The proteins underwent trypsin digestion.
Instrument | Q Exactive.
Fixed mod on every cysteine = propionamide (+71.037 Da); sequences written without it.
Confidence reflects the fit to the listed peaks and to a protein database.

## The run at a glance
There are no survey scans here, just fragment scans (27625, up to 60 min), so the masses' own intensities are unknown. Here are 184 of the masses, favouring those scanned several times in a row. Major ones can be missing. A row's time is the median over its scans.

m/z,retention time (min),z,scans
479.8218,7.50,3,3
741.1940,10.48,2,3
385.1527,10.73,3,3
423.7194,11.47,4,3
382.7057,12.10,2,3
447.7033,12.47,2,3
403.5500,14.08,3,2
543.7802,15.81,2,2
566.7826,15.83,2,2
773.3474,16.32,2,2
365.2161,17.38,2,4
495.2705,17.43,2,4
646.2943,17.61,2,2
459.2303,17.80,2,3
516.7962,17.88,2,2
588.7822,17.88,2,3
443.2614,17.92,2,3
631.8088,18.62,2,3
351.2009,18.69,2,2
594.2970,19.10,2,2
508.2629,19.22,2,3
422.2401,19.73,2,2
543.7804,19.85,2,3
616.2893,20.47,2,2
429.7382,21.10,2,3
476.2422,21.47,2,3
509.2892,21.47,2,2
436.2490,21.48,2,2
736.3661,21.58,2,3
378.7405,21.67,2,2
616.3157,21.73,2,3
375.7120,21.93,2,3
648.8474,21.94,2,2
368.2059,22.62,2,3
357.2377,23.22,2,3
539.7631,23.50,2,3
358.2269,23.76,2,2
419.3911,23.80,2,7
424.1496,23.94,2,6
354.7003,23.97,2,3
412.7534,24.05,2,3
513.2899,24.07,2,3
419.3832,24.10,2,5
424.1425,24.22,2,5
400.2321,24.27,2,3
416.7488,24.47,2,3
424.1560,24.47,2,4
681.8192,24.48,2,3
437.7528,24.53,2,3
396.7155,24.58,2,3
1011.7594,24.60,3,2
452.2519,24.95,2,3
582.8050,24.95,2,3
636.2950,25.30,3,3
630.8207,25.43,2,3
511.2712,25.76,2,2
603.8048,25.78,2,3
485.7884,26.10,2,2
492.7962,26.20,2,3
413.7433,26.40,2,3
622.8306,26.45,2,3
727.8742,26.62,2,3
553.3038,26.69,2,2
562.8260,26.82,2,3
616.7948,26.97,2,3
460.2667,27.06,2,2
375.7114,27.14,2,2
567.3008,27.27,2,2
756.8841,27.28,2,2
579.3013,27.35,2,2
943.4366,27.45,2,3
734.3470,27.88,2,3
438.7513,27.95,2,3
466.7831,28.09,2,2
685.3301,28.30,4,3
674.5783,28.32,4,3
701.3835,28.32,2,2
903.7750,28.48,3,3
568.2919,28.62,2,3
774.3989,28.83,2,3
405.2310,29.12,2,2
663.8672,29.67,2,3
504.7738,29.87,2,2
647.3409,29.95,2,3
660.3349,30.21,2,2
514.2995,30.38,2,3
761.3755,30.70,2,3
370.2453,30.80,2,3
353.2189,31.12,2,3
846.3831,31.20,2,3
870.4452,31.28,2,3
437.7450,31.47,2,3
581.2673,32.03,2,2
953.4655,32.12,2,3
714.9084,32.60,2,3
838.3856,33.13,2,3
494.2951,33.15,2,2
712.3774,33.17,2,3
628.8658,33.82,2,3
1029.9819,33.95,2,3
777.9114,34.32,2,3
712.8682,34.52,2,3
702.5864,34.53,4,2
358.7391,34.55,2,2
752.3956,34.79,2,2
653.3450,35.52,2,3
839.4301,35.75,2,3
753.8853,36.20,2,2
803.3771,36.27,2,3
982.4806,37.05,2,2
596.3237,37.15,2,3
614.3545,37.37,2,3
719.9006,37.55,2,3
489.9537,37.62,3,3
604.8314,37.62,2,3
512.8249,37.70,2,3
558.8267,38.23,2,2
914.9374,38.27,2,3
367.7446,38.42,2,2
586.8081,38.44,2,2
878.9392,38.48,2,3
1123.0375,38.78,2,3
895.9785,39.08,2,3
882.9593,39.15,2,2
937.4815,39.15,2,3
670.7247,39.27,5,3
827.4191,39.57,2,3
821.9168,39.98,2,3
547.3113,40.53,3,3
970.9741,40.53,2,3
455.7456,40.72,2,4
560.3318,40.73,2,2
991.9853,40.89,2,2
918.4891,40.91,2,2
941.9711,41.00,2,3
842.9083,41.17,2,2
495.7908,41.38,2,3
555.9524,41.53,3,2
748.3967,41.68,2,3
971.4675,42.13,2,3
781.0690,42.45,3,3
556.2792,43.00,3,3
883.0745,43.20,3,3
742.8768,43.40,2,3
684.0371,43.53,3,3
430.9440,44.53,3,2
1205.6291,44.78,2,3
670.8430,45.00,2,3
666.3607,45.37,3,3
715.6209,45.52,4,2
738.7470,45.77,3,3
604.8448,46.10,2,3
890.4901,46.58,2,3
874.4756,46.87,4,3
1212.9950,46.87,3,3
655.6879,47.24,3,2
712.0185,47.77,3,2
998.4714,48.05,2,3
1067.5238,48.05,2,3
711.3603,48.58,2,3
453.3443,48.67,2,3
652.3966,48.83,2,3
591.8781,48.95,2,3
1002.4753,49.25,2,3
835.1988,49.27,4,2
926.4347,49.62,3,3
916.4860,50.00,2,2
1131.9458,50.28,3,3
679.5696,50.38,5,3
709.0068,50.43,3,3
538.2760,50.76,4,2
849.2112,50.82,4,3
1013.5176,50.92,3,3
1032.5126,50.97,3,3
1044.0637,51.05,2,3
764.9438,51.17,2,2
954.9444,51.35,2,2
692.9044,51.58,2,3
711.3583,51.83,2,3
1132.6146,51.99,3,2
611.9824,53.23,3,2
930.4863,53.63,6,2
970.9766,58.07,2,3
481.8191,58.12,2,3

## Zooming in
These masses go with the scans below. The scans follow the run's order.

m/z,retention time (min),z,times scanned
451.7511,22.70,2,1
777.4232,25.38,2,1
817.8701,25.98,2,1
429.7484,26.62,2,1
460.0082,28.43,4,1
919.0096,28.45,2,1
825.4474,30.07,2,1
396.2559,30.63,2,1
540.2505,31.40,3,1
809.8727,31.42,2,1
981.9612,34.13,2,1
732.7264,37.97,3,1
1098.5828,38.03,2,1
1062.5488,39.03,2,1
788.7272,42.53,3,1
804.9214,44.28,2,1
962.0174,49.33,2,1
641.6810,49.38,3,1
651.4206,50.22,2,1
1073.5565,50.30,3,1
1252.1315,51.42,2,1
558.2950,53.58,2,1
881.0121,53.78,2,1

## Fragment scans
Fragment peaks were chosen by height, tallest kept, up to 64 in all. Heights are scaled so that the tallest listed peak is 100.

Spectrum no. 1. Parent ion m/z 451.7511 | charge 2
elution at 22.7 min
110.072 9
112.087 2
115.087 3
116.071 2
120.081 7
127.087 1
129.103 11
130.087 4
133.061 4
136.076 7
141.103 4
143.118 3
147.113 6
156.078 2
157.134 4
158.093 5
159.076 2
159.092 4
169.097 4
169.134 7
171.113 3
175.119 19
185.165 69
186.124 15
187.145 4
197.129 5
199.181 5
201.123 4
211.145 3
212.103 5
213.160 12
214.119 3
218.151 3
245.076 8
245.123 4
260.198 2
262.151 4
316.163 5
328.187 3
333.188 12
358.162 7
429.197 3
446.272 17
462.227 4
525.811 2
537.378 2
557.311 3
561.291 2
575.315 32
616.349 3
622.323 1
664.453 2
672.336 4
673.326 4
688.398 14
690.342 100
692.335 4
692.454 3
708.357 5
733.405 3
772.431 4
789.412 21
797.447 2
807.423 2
Proposed sequence: LVDELASR - confident
Ions assigned:
R-NH3 immonium	112.087
y1-NH3	158.093
AS internal	159.076
y1	175.119
a2	185.165
b2	213.160
DE internal	245.076
y2-NH3	245.123
y2	262.151
y3-NH3	316.163
b3	328.187
y3	333.188
DEL internal	358.162
DELA internal	429.197
y4	446.272
y5	575.315
y6-H2O	672.336
y6	690.342
y7	789.412

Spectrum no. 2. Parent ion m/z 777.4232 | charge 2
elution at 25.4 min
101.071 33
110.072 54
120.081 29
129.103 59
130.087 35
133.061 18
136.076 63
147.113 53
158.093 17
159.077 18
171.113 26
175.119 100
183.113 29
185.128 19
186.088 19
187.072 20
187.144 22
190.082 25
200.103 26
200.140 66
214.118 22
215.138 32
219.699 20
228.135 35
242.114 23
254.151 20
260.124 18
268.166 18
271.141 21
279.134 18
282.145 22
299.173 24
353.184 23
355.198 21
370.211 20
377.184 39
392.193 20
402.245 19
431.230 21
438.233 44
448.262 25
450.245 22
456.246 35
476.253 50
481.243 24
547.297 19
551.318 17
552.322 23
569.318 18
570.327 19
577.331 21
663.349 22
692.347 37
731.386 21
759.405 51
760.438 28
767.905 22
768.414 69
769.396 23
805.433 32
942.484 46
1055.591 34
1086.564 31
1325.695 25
Proposed sequence: QVAAQLHISEETVK as its M+1 isotope - confident
Ions assigned:
a1	101.071
H immonium	110.072
y1-H2O	129.103
y1-NH3	130.087
y1	147.113
a2	200.140
b2	228.135
AAQ internal	271.141
b3-NH3	282.145
b3	299.173
b4-NH3	353.184
b4	370.211
AQLH internal	450.245
b5-NH3	481.243
y12++	663.349
y6	692.347
b7-NH3	731.386
precursor-H2O++	767.905
precursor-NH3++	768.414
y7	805.433
y8	942.484
y9	1055.591
y12	1325.695

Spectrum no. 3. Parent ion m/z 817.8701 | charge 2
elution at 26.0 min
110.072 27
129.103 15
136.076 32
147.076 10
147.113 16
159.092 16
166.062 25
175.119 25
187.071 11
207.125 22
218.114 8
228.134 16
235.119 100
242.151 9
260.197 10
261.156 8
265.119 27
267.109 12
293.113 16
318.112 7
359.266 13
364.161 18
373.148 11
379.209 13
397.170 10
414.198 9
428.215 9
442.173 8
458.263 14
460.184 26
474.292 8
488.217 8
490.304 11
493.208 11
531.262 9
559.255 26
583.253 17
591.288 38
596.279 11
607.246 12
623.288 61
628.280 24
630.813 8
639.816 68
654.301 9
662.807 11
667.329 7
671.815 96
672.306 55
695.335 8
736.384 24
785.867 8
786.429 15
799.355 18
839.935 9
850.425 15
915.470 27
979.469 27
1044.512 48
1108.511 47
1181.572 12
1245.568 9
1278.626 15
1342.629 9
Proposed sequence: YEPHEENPM[Oxidation]LGFR - confident
Ions assigned:
H immonium	110.072
Y immonium	136.076
y1	175.119
a2	265.119
b2	293.113
EPH internal	364.161
y3	379.209
EPHE internal	493.208
y10-CH4SO++	591.288
PHEEN internal	607.246
y10++	623.288
y11-CH4SO++	639.816
y11-H2O++	662.807
y11++	671.815
y6	736.384
precursor-CH4SO++	785.867
y7-CH4SO	786.429
y7	850.425
y8-CH4SO	915.470
y8	979.469
y9-CH4SO	1044.512
y9	1108.511
y10-CH4SO	1181.572
y10	1245.568
y11-CH4SO	1278.626
y11	1342.629

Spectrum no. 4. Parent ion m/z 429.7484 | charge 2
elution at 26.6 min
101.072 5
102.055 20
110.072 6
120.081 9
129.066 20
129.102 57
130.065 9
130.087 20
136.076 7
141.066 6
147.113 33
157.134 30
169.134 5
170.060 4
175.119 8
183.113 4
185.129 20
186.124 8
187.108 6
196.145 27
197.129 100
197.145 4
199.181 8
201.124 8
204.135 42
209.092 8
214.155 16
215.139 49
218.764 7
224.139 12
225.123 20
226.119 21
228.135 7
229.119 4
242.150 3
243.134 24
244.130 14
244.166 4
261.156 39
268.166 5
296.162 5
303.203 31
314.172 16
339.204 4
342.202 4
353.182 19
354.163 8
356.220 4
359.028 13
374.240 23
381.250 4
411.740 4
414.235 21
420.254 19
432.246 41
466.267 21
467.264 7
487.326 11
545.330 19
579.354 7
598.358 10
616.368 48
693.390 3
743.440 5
Proposed sequence: ELAIEVGK - probable
Ions assigned:
a1	102.055
y1-H2O	129.102
y1-NH3	130.087
y1	147.113
y2-H2O	186.124
y2-NH3	187.108
y2	204.135
a2	215.139
b2-H2O	225.123
b2	243.134
b3-H2O	296.162
y3	303.203
b3	314.172
IEV internal	342.202
y7-H2O++	356.220
y4-H2O	414.235
y4	432.246
y5	545.330
y6-H2O	598.358
y6	616.368

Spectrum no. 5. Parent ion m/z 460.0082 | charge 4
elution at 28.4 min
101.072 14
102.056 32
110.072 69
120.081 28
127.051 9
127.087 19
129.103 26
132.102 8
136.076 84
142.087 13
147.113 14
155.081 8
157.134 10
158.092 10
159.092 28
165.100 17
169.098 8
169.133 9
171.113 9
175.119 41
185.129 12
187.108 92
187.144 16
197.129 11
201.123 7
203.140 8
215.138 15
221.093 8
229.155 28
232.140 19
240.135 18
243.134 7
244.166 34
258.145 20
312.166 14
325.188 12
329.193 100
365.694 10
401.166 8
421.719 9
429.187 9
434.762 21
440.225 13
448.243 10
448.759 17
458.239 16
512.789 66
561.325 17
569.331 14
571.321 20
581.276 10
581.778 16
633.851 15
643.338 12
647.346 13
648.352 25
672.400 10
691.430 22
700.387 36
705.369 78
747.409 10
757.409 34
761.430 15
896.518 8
Proposed sequence: IAAHLGHPVQLEIEPGR - confident
Ions assigned:
Q immonium	101.072
E immonium	102.056
H immonium	110.072
a2	157.134
y1-NH3	158.092
y3++	165.100
y1	175.119
b2	185.129
y2	232.140
y3-NH3	312.166
PVQ internal	325.188
y3	329.193
y4-H2O	440.225
b9++	448.759
y4	458.239
b10++	512.789
b11++	569.331
y5	571.321
b12++	633.851
b7	700.387
b9	896.518

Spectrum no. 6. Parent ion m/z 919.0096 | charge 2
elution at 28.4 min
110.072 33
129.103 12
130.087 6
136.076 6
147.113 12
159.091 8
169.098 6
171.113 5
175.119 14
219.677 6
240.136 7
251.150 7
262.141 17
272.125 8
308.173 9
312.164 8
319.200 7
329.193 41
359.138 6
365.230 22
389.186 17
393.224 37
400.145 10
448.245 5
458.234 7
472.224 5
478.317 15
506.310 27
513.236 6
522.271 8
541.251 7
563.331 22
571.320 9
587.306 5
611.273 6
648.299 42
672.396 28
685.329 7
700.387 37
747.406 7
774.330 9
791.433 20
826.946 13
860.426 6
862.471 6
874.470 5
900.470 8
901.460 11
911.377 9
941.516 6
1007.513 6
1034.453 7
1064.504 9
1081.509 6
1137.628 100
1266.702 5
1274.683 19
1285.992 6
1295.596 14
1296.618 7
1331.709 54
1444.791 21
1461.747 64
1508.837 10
The same neutral mass as scan 5, in a different charge state and at about the same time. Shared peaks include scan 5's b7, y1, y3, y4 and y5.
Proposed sequence: IAAHLGHPVQLEIEPGR - confident
Ions assigned:
H immonium	110.072
LG internal	171.113
y1	175.119
HL internal	251.150
HLG internal	308.173
y3-NH3	312.164
y3	329.193
a4	365.230
b4	393.224
y4	458.234
a5	478.317
b5	506.310
b6	563.331
y5	571.320
a7	672.396
b7	700.387
y14++	791.433
y15++	826.946
y16++	862.471
y8	941.516
y10	1137.628
b12	1266.702
y11	1274.683
y12	1331.709
y13	1444.791
b14	1508.837

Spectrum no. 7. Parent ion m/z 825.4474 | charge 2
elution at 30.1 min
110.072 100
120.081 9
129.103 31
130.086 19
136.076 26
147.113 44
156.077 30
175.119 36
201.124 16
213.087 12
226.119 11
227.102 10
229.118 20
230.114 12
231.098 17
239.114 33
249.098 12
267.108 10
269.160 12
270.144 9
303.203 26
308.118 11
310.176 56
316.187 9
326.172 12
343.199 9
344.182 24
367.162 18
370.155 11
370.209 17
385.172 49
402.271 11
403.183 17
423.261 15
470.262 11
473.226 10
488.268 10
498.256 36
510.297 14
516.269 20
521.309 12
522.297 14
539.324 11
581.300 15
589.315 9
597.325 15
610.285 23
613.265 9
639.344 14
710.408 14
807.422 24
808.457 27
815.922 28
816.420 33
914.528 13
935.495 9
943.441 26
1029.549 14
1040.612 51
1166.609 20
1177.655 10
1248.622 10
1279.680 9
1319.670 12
Proposed sequence: [Acetyl]-STIEHPQLQTAVGVK - confident
Ions assigned:
H immonium	110.072
y1-H2O	129.103
y1-NH3	130.086
y1	147.113
b2-H2O	213.087
b2	231.098
y3	303.203
a3	316.187
b3-H2O	326.172
y7-NH3++	343.199
b3	344.182
QLQ internal	370.209
y4	402.271
b4	473.226
b5	610.285
PQLQTA internal	639.344
y13++	710.408
y10	1040.612
b11	1248.622
Probable co-eluting peptide: HTMIHDQITHLFR (2+, m/z 824.93): y1 175.119, b2 239.114, b3 370.155, y7 914.528, y8 1029.549, y9 1166.609

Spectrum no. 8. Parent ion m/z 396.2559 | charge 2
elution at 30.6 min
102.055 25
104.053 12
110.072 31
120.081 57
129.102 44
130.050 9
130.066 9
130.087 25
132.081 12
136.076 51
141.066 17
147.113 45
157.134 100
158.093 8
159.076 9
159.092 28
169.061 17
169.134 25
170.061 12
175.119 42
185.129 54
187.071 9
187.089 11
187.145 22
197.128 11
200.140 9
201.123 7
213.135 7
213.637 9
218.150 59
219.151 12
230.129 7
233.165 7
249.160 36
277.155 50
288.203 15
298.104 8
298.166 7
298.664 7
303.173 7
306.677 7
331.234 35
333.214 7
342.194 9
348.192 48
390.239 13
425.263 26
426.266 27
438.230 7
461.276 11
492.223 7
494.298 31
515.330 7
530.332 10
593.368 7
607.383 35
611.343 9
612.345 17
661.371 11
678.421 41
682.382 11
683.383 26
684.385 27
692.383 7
Proposed sequence: LALYIAK - confident
Ions assigned:
y1-H2O	129.102
y1-NH3	130.087
Y immonium	136.076
y1	147.113
a2	157.134
b2	185.129
y2-H2O	200.140
y2-NH3	201.123
y2	218.150
y3	331.234
ALY internal	348.192
LYI internal	390.239
b4	461.276
y4	494.298
y5	607.383
y6	678.421

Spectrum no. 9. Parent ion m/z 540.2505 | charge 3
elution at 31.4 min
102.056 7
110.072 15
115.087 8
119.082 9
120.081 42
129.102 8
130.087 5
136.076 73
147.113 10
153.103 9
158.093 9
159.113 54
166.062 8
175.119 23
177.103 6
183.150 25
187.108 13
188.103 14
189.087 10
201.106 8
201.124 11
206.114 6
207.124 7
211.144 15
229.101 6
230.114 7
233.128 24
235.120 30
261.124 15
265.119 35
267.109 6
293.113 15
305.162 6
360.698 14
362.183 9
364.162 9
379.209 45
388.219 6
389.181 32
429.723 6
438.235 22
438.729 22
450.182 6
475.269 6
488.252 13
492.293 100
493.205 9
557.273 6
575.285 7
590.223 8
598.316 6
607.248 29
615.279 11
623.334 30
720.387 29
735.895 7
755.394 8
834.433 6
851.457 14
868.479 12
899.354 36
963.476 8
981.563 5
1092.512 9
Compared with scan 3, this peptide measures about 16.00 Da lighter. Shared peaks include scan 3's b2, y1 and y3. Shifted by that mass: that scan's y6 to 720.387, y7 to 834.433, y8 to 963.476, y9 to 1092.512.
Proposed sequence: YEPHEENPMLGFR - confident
Ions assigned:
E immonium	102.056
H immonium	110.072
F immonium	120.081
Y immonium	136.076
y1-NH3	158.093
y1	175.119
PM-CO internal	201.106
PH-CO internal	207.124
PM internal	229.101
PH internal	235.120
a2	265.119
HE internal	267.109
b2	293.113
y2-NH3	305.162
y6++	360.698
y3-NH3	362.183
EPH internal	364.162
y3	379.209
b7++	450.182
y4-NH3	475.269
y4	492.293
EPHE internal	493.205
PHEEN internal	607.248
y5	623.334
y6	720.387
y7	834.433
b7	899.354
y8	963.476
y9	1092.512

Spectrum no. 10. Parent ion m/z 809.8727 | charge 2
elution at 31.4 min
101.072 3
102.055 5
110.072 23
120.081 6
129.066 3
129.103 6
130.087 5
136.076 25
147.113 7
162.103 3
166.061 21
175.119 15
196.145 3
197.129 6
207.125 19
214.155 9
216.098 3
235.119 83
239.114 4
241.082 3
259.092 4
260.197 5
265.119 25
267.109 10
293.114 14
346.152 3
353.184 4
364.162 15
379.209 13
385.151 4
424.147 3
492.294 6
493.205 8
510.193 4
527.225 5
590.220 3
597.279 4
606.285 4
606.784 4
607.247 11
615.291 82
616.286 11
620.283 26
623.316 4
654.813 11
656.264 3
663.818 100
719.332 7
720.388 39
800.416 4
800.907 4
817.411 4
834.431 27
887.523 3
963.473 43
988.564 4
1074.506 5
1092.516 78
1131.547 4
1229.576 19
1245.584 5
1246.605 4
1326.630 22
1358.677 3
The same neutral mass as scan 9, at another charge and at about the same time. The peaks in common include scan 9's b2, y1, y3, y4, y6, y7, y8 and y9.
Proposed sequence: YEPHEENPMLGFR - confident
Ions assigned:
E immonium	102.055
H immonium	110.072
F immonium	120.081
Y immonium	136.076
y1	175.119
PH-CO internal	207.125
PH internal	235.119
HE-CO internal	239.114
EE-H2O internal	241.082
EE internal	259.092
a2	265.119
HE internal	267.109
b2	293.114
EPH-H2O internal	346.152
EPH internal	364.162
y3	379.209
y4	492.294
EPHE internal	493.205
HEEN internal	510.193
b4	527.225
y10-H2O++	606.285
y10-NH3++	606.784
PHEEN internal	607.247
y10++	615.291
y11-H2O++	654.813
b5	656.264
y11++	663.818
y12-H2O++	719.332
y6	720.388
y7-NH3	817.411
y7	834.431
y8	963.473
y9-H2O	1074.506
y9	1092.516
y10	1229.576
y11	1326.630

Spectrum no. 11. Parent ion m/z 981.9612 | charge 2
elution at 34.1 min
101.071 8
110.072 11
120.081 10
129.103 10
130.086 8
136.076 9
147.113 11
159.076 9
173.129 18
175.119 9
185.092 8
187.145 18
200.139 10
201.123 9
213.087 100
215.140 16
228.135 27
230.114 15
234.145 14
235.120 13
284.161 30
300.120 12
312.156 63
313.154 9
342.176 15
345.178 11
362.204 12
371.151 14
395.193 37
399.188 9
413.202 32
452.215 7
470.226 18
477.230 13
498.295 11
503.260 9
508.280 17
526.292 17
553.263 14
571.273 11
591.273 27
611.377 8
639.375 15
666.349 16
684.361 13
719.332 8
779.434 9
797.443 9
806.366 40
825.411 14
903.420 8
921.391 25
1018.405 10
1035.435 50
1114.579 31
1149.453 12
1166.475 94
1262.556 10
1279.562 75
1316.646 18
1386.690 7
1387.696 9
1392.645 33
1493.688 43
Proposed sequence: ASPDVTLLMNDSQNDQSK - confident
Ions assigned:
Q immonium	101.071
y1-H2O	129.103
y1-NH3	130.086
y1	147.113
b2	159.076
VT-CO internal	173.129
SP internal	185.092
TL-CO internal	187.145
VT internal	201.123
PD internal	213.087
TL internal	215.140
a3	228.135
y2	234.145
SPD internal	300.120
PDV internal	312.156
y3-NH3	345.178
y3	362.204
SPDV internal	399.188
PDVT internal	413.202
b5-H2O	452.215
b5	470.226
y4	477.230
b6-H2O	553.263
b6	571.273
y5	591.273
PDVTLL internal	639.375
b7-H2O	666.349
b7	684.361
y6	719.332
b8-H2O	779.434
b8	797.443
y7	806.366
y8	921.391
y9-NH3	1018.405
y9	1035.435
y10-NH3	1149.453
y10	1166.475
y11	1279.562
y12	1392.645
y13	1493.688

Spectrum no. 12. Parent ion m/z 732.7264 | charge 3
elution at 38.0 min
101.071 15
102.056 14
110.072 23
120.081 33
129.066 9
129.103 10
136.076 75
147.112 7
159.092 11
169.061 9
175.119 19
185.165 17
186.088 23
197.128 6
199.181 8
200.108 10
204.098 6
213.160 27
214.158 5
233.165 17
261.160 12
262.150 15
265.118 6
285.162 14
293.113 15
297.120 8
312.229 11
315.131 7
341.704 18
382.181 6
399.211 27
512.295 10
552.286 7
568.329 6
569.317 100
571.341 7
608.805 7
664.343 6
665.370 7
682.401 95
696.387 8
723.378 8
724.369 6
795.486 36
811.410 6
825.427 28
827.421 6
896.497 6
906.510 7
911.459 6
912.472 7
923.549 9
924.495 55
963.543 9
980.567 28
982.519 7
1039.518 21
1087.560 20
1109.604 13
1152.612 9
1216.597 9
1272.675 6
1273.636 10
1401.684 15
Proposed sequence: LFLGHGAEVYEGQIIGIHSR - confident
Ions assigned:
Q immonium	101.071
E immonium	102.056
H immonium	110.072
F immonium	120.081
GA internal	129.066
Y immonium	136.076
y1	175.119
GQ internal	186.088
y3++	200.108
a2	233.165
b2	261.160
y2	262.150
YE-CO internal	265.118
y5++	285.162
YE internal	293.113
EGQ-H2O internal	297.120
EGQ internal	315.131
y6++	341.704
y3-NH3	382.181
y3	399.211
y4	512.295
y5-NH3	552.286
b5	568.329
y5	569.317
b11++	608.805
y6-NH3	665.370
y6	682.401
b7	696.387
y7	795.486
b8	825.427
a9	896.497
y8-NH3	906.510
y8	923.549
b9	924.495
y9-NH3	963.543
y9	980.567
b10	1087.560
y10	1109.604
b11	1216.597
y11	1272.675
b13	1401.684

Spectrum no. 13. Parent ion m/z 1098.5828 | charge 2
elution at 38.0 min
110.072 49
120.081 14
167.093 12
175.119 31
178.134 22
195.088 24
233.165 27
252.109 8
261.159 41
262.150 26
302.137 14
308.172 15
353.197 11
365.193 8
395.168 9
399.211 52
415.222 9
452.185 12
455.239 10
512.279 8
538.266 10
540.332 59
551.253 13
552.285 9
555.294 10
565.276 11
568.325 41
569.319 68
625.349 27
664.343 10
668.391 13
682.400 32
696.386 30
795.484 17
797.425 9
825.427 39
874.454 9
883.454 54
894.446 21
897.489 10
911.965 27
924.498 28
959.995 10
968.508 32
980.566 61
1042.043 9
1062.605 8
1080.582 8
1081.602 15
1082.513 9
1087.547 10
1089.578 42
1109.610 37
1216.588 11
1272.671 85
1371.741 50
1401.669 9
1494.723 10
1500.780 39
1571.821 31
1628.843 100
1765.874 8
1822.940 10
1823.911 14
The same neutral mass as scan 12, at another charge and at about the same time. The peaks in common include that scan's y2, y3, y5, y6, y7, y9, y10 and y11.
Proposed sequence: LFLGHGAEVYEGQIIGIHSR - confident
Ions assigned:
H immonium	110.072
F immonium	120.081
GH-CO internal	167.093
y1	175.119
GH internal	195.088
a2	233.165
GHG internal	252.109
b2	261.159
y2	262.150
LGH internal	308.172
LGHG internal	365.193
HGAE internal	395.168
y3	399.211
FLGH internal	455.239
a5	540.332
y5-NH3	552.285
b5	568.325
y5	569.319
b6	625.349
a7	668.391
y6	682.400
b7	696.386
y7	795.484
b8	825.427
y16-H2O++	874.454
y16++	883.454
y17++	911.965
b9	924.498
y18-NH3++	959.995
y18++	968.508
y9	980.566
y19++	1042.043
precursor-H2O++	1089.578
y10	1109.610
y11	1272.671
y12	1371.741
b13	1401.669
y13	1500.780
y14	1571.821
y15	1628.843
y17	1822.940

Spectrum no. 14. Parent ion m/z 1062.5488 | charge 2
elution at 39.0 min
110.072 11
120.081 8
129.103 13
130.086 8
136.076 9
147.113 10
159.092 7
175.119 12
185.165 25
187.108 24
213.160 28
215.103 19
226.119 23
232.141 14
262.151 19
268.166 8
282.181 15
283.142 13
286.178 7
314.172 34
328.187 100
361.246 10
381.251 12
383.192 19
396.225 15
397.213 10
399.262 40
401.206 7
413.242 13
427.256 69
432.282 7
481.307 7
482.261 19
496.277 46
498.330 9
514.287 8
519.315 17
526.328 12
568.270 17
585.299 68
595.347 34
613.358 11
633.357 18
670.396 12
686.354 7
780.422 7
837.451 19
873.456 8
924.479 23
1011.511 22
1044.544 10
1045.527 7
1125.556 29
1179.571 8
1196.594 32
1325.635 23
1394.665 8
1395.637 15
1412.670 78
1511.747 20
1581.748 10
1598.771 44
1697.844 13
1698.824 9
Proposed sequence: none found

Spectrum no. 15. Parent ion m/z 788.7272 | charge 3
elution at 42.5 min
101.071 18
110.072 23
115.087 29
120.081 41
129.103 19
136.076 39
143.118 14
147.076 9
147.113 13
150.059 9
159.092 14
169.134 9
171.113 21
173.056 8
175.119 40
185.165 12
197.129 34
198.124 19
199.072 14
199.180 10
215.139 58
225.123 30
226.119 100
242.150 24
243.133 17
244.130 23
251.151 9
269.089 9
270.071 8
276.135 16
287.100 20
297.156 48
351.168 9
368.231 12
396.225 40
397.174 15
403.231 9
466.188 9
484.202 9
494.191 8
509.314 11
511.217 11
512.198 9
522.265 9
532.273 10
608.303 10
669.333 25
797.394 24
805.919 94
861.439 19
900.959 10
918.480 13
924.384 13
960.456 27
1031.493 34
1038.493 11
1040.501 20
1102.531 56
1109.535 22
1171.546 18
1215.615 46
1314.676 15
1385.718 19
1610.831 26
Proposed sequence: ELGDNPQPQAVIAAYQHEIDR - confident
Ions assigned:
Q immonium	101.071
H immonium	110.072
Y immonium	136.076
LG-CO internal	143.118
LG internal	171.113
GD internal	173.056
y1	175.119
PQ-CO internal	198.124
a2	215.139
b2-H2O	225.123
PQ internal	226.119
b2	243.133
GDN internal	287.100
PQA internal	297.156
PQAV internal	396.225
b4-H2O	397.174
y3	403.231
b5-H2O	511.217
b5-NH3	512.198
PQPQA internal	522.265
y4	532.273
y5	669.333
y6	797.394
y14++	805.919
y15-NH3++	861.439
y16++	918.480
y7	960.456
y8	1031.493
y9	1102.531
y10	1215.615
y11	1314.676
y12	1385.718
y14	1610.831

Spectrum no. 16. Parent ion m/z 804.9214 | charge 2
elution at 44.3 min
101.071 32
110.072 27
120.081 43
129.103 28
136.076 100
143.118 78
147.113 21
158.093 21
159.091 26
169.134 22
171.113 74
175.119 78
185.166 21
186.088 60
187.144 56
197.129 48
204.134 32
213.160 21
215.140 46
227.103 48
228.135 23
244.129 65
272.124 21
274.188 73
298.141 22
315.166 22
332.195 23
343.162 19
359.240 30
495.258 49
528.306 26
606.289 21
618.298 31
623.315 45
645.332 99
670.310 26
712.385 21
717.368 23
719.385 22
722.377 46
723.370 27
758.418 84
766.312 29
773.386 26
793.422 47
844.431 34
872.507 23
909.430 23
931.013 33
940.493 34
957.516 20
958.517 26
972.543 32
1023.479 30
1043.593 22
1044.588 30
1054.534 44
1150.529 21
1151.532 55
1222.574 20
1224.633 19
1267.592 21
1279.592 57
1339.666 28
Proposed sequence: GLVDGLNFAVQYQGK - confident
Ions assigned:
Q immonium	101.071
F immonium	120.081
y1-H2O	129.103
Y immonium	136.076
a2	143.118
y1	147.113
b2	171.113
y2	204.134
VDG internal	272.124
y3-NH3	315.166
y3	332.195
y4	495.258
y5-NH3	606.289
y5	623.315
y6	722.377
y7	793.422
y8	940.493
y9	1054.534
y11	1224.633
y12	1339.666

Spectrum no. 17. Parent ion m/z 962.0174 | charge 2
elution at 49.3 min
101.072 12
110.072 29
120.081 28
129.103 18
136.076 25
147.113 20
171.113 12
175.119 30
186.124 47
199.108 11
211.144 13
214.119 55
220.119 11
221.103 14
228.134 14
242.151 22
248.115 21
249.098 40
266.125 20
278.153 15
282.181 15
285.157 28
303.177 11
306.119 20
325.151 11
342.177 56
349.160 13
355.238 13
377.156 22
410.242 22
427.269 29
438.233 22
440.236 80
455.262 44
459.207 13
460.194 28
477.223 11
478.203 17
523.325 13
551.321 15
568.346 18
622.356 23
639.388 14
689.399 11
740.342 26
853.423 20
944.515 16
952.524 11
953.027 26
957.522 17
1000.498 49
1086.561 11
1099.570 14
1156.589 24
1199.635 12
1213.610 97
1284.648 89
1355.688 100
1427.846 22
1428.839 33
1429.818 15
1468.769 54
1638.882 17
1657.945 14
Proposed sequence: NVAGLLAAGGVFLNADHQR - confident
Ions assigned:
Q immonium	101.072
H immonium	110.072
F immonium	120.081
VA internal	171.113
y1	175.119
a2	186.124
b2	214.119
LN internal	228.134
AGL internal	242.151
HQ internal	266.125
b3	285.157
y2	303.177
b4-NH3	325.151
b4	342.177
a5	427.269
b5-NH3	438.233
y3	440.236
b5	455.262
b6-NH3	551.321
b6	568.346
b7-NH3	622.356
b7	639.388
y6	740.342
y7	853.423
y8	1000.498
y9	1099.570
y10	1156.589
y11	1213.610
y12	1284.648
y13	1355.688
y14	1468.769
y16	1638.882

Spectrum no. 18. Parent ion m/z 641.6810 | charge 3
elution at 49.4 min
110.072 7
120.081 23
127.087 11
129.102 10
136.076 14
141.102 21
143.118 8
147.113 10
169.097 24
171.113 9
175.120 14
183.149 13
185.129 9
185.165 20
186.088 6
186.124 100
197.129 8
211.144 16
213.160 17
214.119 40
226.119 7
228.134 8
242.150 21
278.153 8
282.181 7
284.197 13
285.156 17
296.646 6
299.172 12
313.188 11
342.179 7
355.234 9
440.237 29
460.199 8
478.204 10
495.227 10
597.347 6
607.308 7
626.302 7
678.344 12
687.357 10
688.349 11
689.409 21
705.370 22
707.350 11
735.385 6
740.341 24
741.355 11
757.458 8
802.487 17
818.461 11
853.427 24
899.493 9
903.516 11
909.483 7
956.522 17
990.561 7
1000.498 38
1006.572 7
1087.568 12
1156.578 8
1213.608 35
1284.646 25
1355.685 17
The same neutral mass as scan 17, at another charge and at about the same time. The peaks in common include that scan's y3, y6, y7, y8, y10, y11, y12 and y13.
Proposed sequence: NVAGLLAAGGVFLNADHQR - confident
Ions assigned:
H immonium	110.072
F immonium	120.081
VA-CO internal	143.118
VA internal	171.113
y1	175.120
LA internal	185.129
NA internal	186.088
a2	186.124
b2	214.119
LN internal	228.134
AGL internal	242.150
GLL internal	284.197
b3	285.156
LNA internal	299.172
LAAG internal	313.188
b4	342.179
AGLL internal	355.234
y3	440.237
y11++	607.308
y5	626.302
y13++	678.344
y6	740.341
y7	853.427
y8	1000.498
y10	1156.578
y11	1213.608
y12	1284.646
y13	1355.685

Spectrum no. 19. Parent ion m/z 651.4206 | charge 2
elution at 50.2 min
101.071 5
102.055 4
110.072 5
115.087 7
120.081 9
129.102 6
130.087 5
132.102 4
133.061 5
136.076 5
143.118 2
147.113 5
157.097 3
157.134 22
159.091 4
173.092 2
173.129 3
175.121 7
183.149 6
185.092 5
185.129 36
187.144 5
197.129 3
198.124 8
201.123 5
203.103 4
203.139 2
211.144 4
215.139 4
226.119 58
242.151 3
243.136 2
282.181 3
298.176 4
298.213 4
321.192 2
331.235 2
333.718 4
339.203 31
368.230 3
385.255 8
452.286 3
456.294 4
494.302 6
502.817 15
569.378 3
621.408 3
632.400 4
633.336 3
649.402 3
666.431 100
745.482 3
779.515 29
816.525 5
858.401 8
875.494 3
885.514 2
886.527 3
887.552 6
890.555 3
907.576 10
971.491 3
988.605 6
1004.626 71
Proposed sequence: ALLPQLPIAPLR - confident
Ions assigned:
Q immonium	101.071
a2	157.134
y1	175.121
LP-CO internal	183.149
b2	185.129
PQ-CO internal	198.124
LP internal	211.144
PQ internal	226.119
QL internal	242.151
PIA internal	282.181
b3	298.213
y6++	333.718
LPQ internal	339.203
y3-NH3	368.230
y3	385.255
LLPQ internal	452.286
y4	456.294
y9-NH3++	494.302
y9++	502.817
y5	569.378
y6-NH3	649.402
y6	666.431
y7	779.515
y8-NH3	890.555
y8	907.576
y9	1004.626
Probable co-eluting peptide: TTLTAAITTVLAK (2+, m/z 652.40): y1 147.113, b2 203.103, y3 331.235, y6 632.400, y7 745.482, y8 816.525, y9 887.552, y10 988.605

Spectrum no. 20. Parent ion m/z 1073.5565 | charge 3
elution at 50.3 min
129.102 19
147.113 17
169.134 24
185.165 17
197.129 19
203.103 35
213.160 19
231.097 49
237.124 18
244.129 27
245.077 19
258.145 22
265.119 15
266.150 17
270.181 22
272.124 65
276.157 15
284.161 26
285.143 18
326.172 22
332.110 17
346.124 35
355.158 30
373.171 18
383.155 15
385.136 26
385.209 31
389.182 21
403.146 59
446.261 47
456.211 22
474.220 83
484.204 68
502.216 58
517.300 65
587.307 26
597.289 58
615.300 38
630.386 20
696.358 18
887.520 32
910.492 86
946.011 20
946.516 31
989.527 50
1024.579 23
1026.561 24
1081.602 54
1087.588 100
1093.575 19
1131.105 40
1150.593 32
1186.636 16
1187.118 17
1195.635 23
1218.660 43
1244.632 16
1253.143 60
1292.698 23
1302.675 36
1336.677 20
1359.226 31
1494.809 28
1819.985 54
Proposed sequence: TEDGVLVDESPVSAPLDYLHGHGSLIAGLEK - probable
Ions assigned:
y1-H2O	129.102
y1	147.113
PV-CO internal	169.134
VL-CO internal	185.165
PV internal	197.129
a2	203.103
VL internal	213.160
b2	231.097
ED internal	245.077
y2-H2O	258.145
SPV-H2O internal	266.150
GVL internal	270.181
DGV internal	272.124
y2	276.157
SPV internal	284.161
PLD internal	326.172
DES internal	332.110
b3	346.124
b4-H2O	385.136
DGVL internal	385.209
b4	403.146
y4	446.261
a5	474.220
b5-H2O	484.204
b5	502.216
y5	517.300
a6	587.307
b6-H2O	597.289
b6	615.300
y6	630.386
b7-H2O	696.358
y9	887.520
y17++	910.492
y18++	946.011
y18++ iso1	946.516
y19++	989.527
y10	1024.579
y11	1081.602
y21++	1087.588
y22++	1131.105
y23-H2O++	1186.636
y23-NH3++	1187.118
y23++	1195.635
y12	1218.660
y24-NH3++	1244.632
y24++	1253.143
y25++	1302.675
y26++	1359.226
y14	1494.809
y17	1819.985

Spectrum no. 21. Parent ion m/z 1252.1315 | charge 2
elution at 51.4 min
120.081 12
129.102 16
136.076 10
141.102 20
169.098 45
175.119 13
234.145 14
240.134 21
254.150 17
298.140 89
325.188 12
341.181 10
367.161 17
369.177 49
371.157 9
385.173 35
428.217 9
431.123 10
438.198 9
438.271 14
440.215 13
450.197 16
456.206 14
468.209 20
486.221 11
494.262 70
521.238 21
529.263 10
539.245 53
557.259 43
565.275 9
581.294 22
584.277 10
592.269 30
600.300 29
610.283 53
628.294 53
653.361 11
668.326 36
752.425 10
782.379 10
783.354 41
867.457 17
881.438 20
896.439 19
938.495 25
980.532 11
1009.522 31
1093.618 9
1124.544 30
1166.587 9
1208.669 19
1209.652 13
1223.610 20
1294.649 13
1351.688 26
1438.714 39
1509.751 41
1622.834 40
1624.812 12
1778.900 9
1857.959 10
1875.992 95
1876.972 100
Proposed sequence: APAEN[Deamidated]AAPGVLASGAVDLLDSSPYSK as its M+2 isotope - likely; APAENAAPGVLASGAVDLLDSSPYSK as its M+3 isotope - unlikely
The 1 Da shift has two readings: isotope or deamidation.
Ions assigned, taking the likeliest candidate:
y1-H2O	129.102
Y immonium	136.076
a2	141.102
b2	169.098
y2	234.145
b3	240.134
PGV internal	254.150
PAE internal	298.140
APGV internal	325.188
a4	341.181
b4	369.177
PGVLA internal	438.271
y4	494.262
y5	581.294
y6	668.326
y7	783.354
y18-NH3++	881.438
y8	896.439
y19++	938.495
y9	1009.522
y10	1124.544
y11	1223.610
y12	1294.649
y13	1351.688
y14	1438.714
y15	1509.751
y16	1622.834
y18	1778.900
y19-H2O	1857.959
y19	1875.992

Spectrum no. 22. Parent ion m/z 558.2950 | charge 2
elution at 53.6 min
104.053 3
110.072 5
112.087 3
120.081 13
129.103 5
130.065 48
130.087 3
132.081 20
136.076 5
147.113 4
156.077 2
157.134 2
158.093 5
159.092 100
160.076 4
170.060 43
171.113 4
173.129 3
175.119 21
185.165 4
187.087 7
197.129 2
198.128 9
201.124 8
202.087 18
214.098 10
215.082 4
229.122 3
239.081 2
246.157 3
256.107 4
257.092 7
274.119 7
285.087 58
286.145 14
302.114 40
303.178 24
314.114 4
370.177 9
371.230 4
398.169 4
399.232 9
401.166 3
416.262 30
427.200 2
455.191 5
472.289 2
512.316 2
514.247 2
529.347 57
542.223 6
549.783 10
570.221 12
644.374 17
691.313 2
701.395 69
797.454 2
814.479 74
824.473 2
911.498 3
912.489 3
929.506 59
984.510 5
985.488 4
Proposed sequence: WDLGDILGAR - confident
Ions assigned:
R-NH3 immonium	112.087
y1-NH3	158.093
W immonium	159.092
LG internal	171.113
y1	175.119
y2	246.157
a2	274.119
b2	302.114
y3	303.178
y4-NH3	399.232
DLGD internal	401.166
y4	416.262
y5-NH3	512.316
y5	529.347
precursor-NH3++	549.783
y6	644.374
y7	701.395
y8-NH3	797.454
y8	814.479
y9-H2O	911.498
y9	929.506

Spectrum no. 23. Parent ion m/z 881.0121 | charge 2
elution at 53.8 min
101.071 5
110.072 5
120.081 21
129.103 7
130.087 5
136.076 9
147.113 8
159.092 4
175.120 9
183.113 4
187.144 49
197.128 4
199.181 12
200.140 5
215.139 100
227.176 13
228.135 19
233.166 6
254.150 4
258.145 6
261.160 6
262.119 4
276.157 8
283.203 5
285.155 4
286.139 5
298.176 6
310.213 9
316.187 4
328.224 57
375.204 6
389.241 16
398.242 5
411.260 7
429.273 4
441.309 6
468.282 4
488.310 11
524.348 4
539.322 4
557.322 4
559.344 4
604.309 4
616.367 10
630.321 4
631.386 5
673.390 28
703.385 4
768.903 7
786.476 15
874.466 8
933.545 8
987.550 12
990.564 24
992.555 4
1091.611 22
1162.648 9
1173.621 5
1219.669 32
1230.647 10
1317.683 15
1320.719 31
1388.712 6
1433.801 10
Proposed sequence: TLLLTGATGFLGGAVLEK - confident
Ions assigned:
F immonium	120.081
y1-H2O	129.103
y1-NH3	130.087
y1	147.113
a2	187.144
b2-H2O	197.128
LL-CO internal	199.181
b2	215.139
LL internal	227.176
LGG internal	228.135
FL-CO internal	233.166
y2-H2O	258.145
FL internal	261.160
y2	276.157
GGAV internal	285.155
b3-H2O	310.213
b3	328.224
GFLG internal	375.204
y3	389.241
b4	441.309
y4	488.310
b5-H2O	524.348
y5	559.344
y6	616.367
y7	673.390
y8	786.476
y9	933.545
y10	990.564
y11	1091.611
y12	1162.648
y13	1219.669
y14	1320.719
y15	1433.801

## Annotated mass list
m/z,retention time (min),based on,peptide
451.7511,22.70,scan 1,LVDELASR
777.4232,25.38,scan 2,QVAAQLHISEETVK as its M+1 isotope
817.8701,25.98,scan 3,YEPHEENPM[Oxidation]LGFR
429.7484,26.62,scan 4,ELAIEVGK
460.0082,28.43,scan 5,IAAHLGHPVQLEIEPGR
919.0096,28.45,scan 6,IAAHLGHPVQLEIEPGR
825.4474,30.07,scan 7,[Acetyl]-STIEHPQLQTAVGVK
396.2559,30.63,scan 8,LALYIAK
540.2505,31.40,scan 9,YEPHEENPMLGFR
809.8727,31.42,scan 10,YEPHEENPMLGFR
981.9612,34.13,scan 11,ASPDVTLLMNDSQNDQSK
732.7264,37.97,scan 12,LFLGHGAEVYEGQIIGIHSR
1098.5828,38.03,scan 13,LFLGHGAEVYEGQIIGIHSR
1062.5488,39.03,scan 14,not assigned
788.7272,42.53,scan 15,ELGDNPQPQAVIAAYQHEIDR
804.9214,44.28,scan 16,GLVDGLNFAVQYQGK
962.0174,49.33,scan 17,NVAGLLAAGGVFLNADHQR
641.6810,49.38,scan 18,NVAGLLAAGGVFLNADHQR
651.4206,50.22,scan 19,ALLPQLPIAPLR
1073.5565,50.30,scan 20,TEDGVLVDESPVSAPLDYLHGHGSLIAGLEK
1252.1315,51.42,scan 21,APAEN[Deamidated]AAPGVLASGAVDLLDSSPYSK as its M+2 isotope (uncertain)
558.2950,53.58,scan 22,WDLGDILGAR
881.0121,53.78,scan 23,TLLLTGATGFLGGAVLEK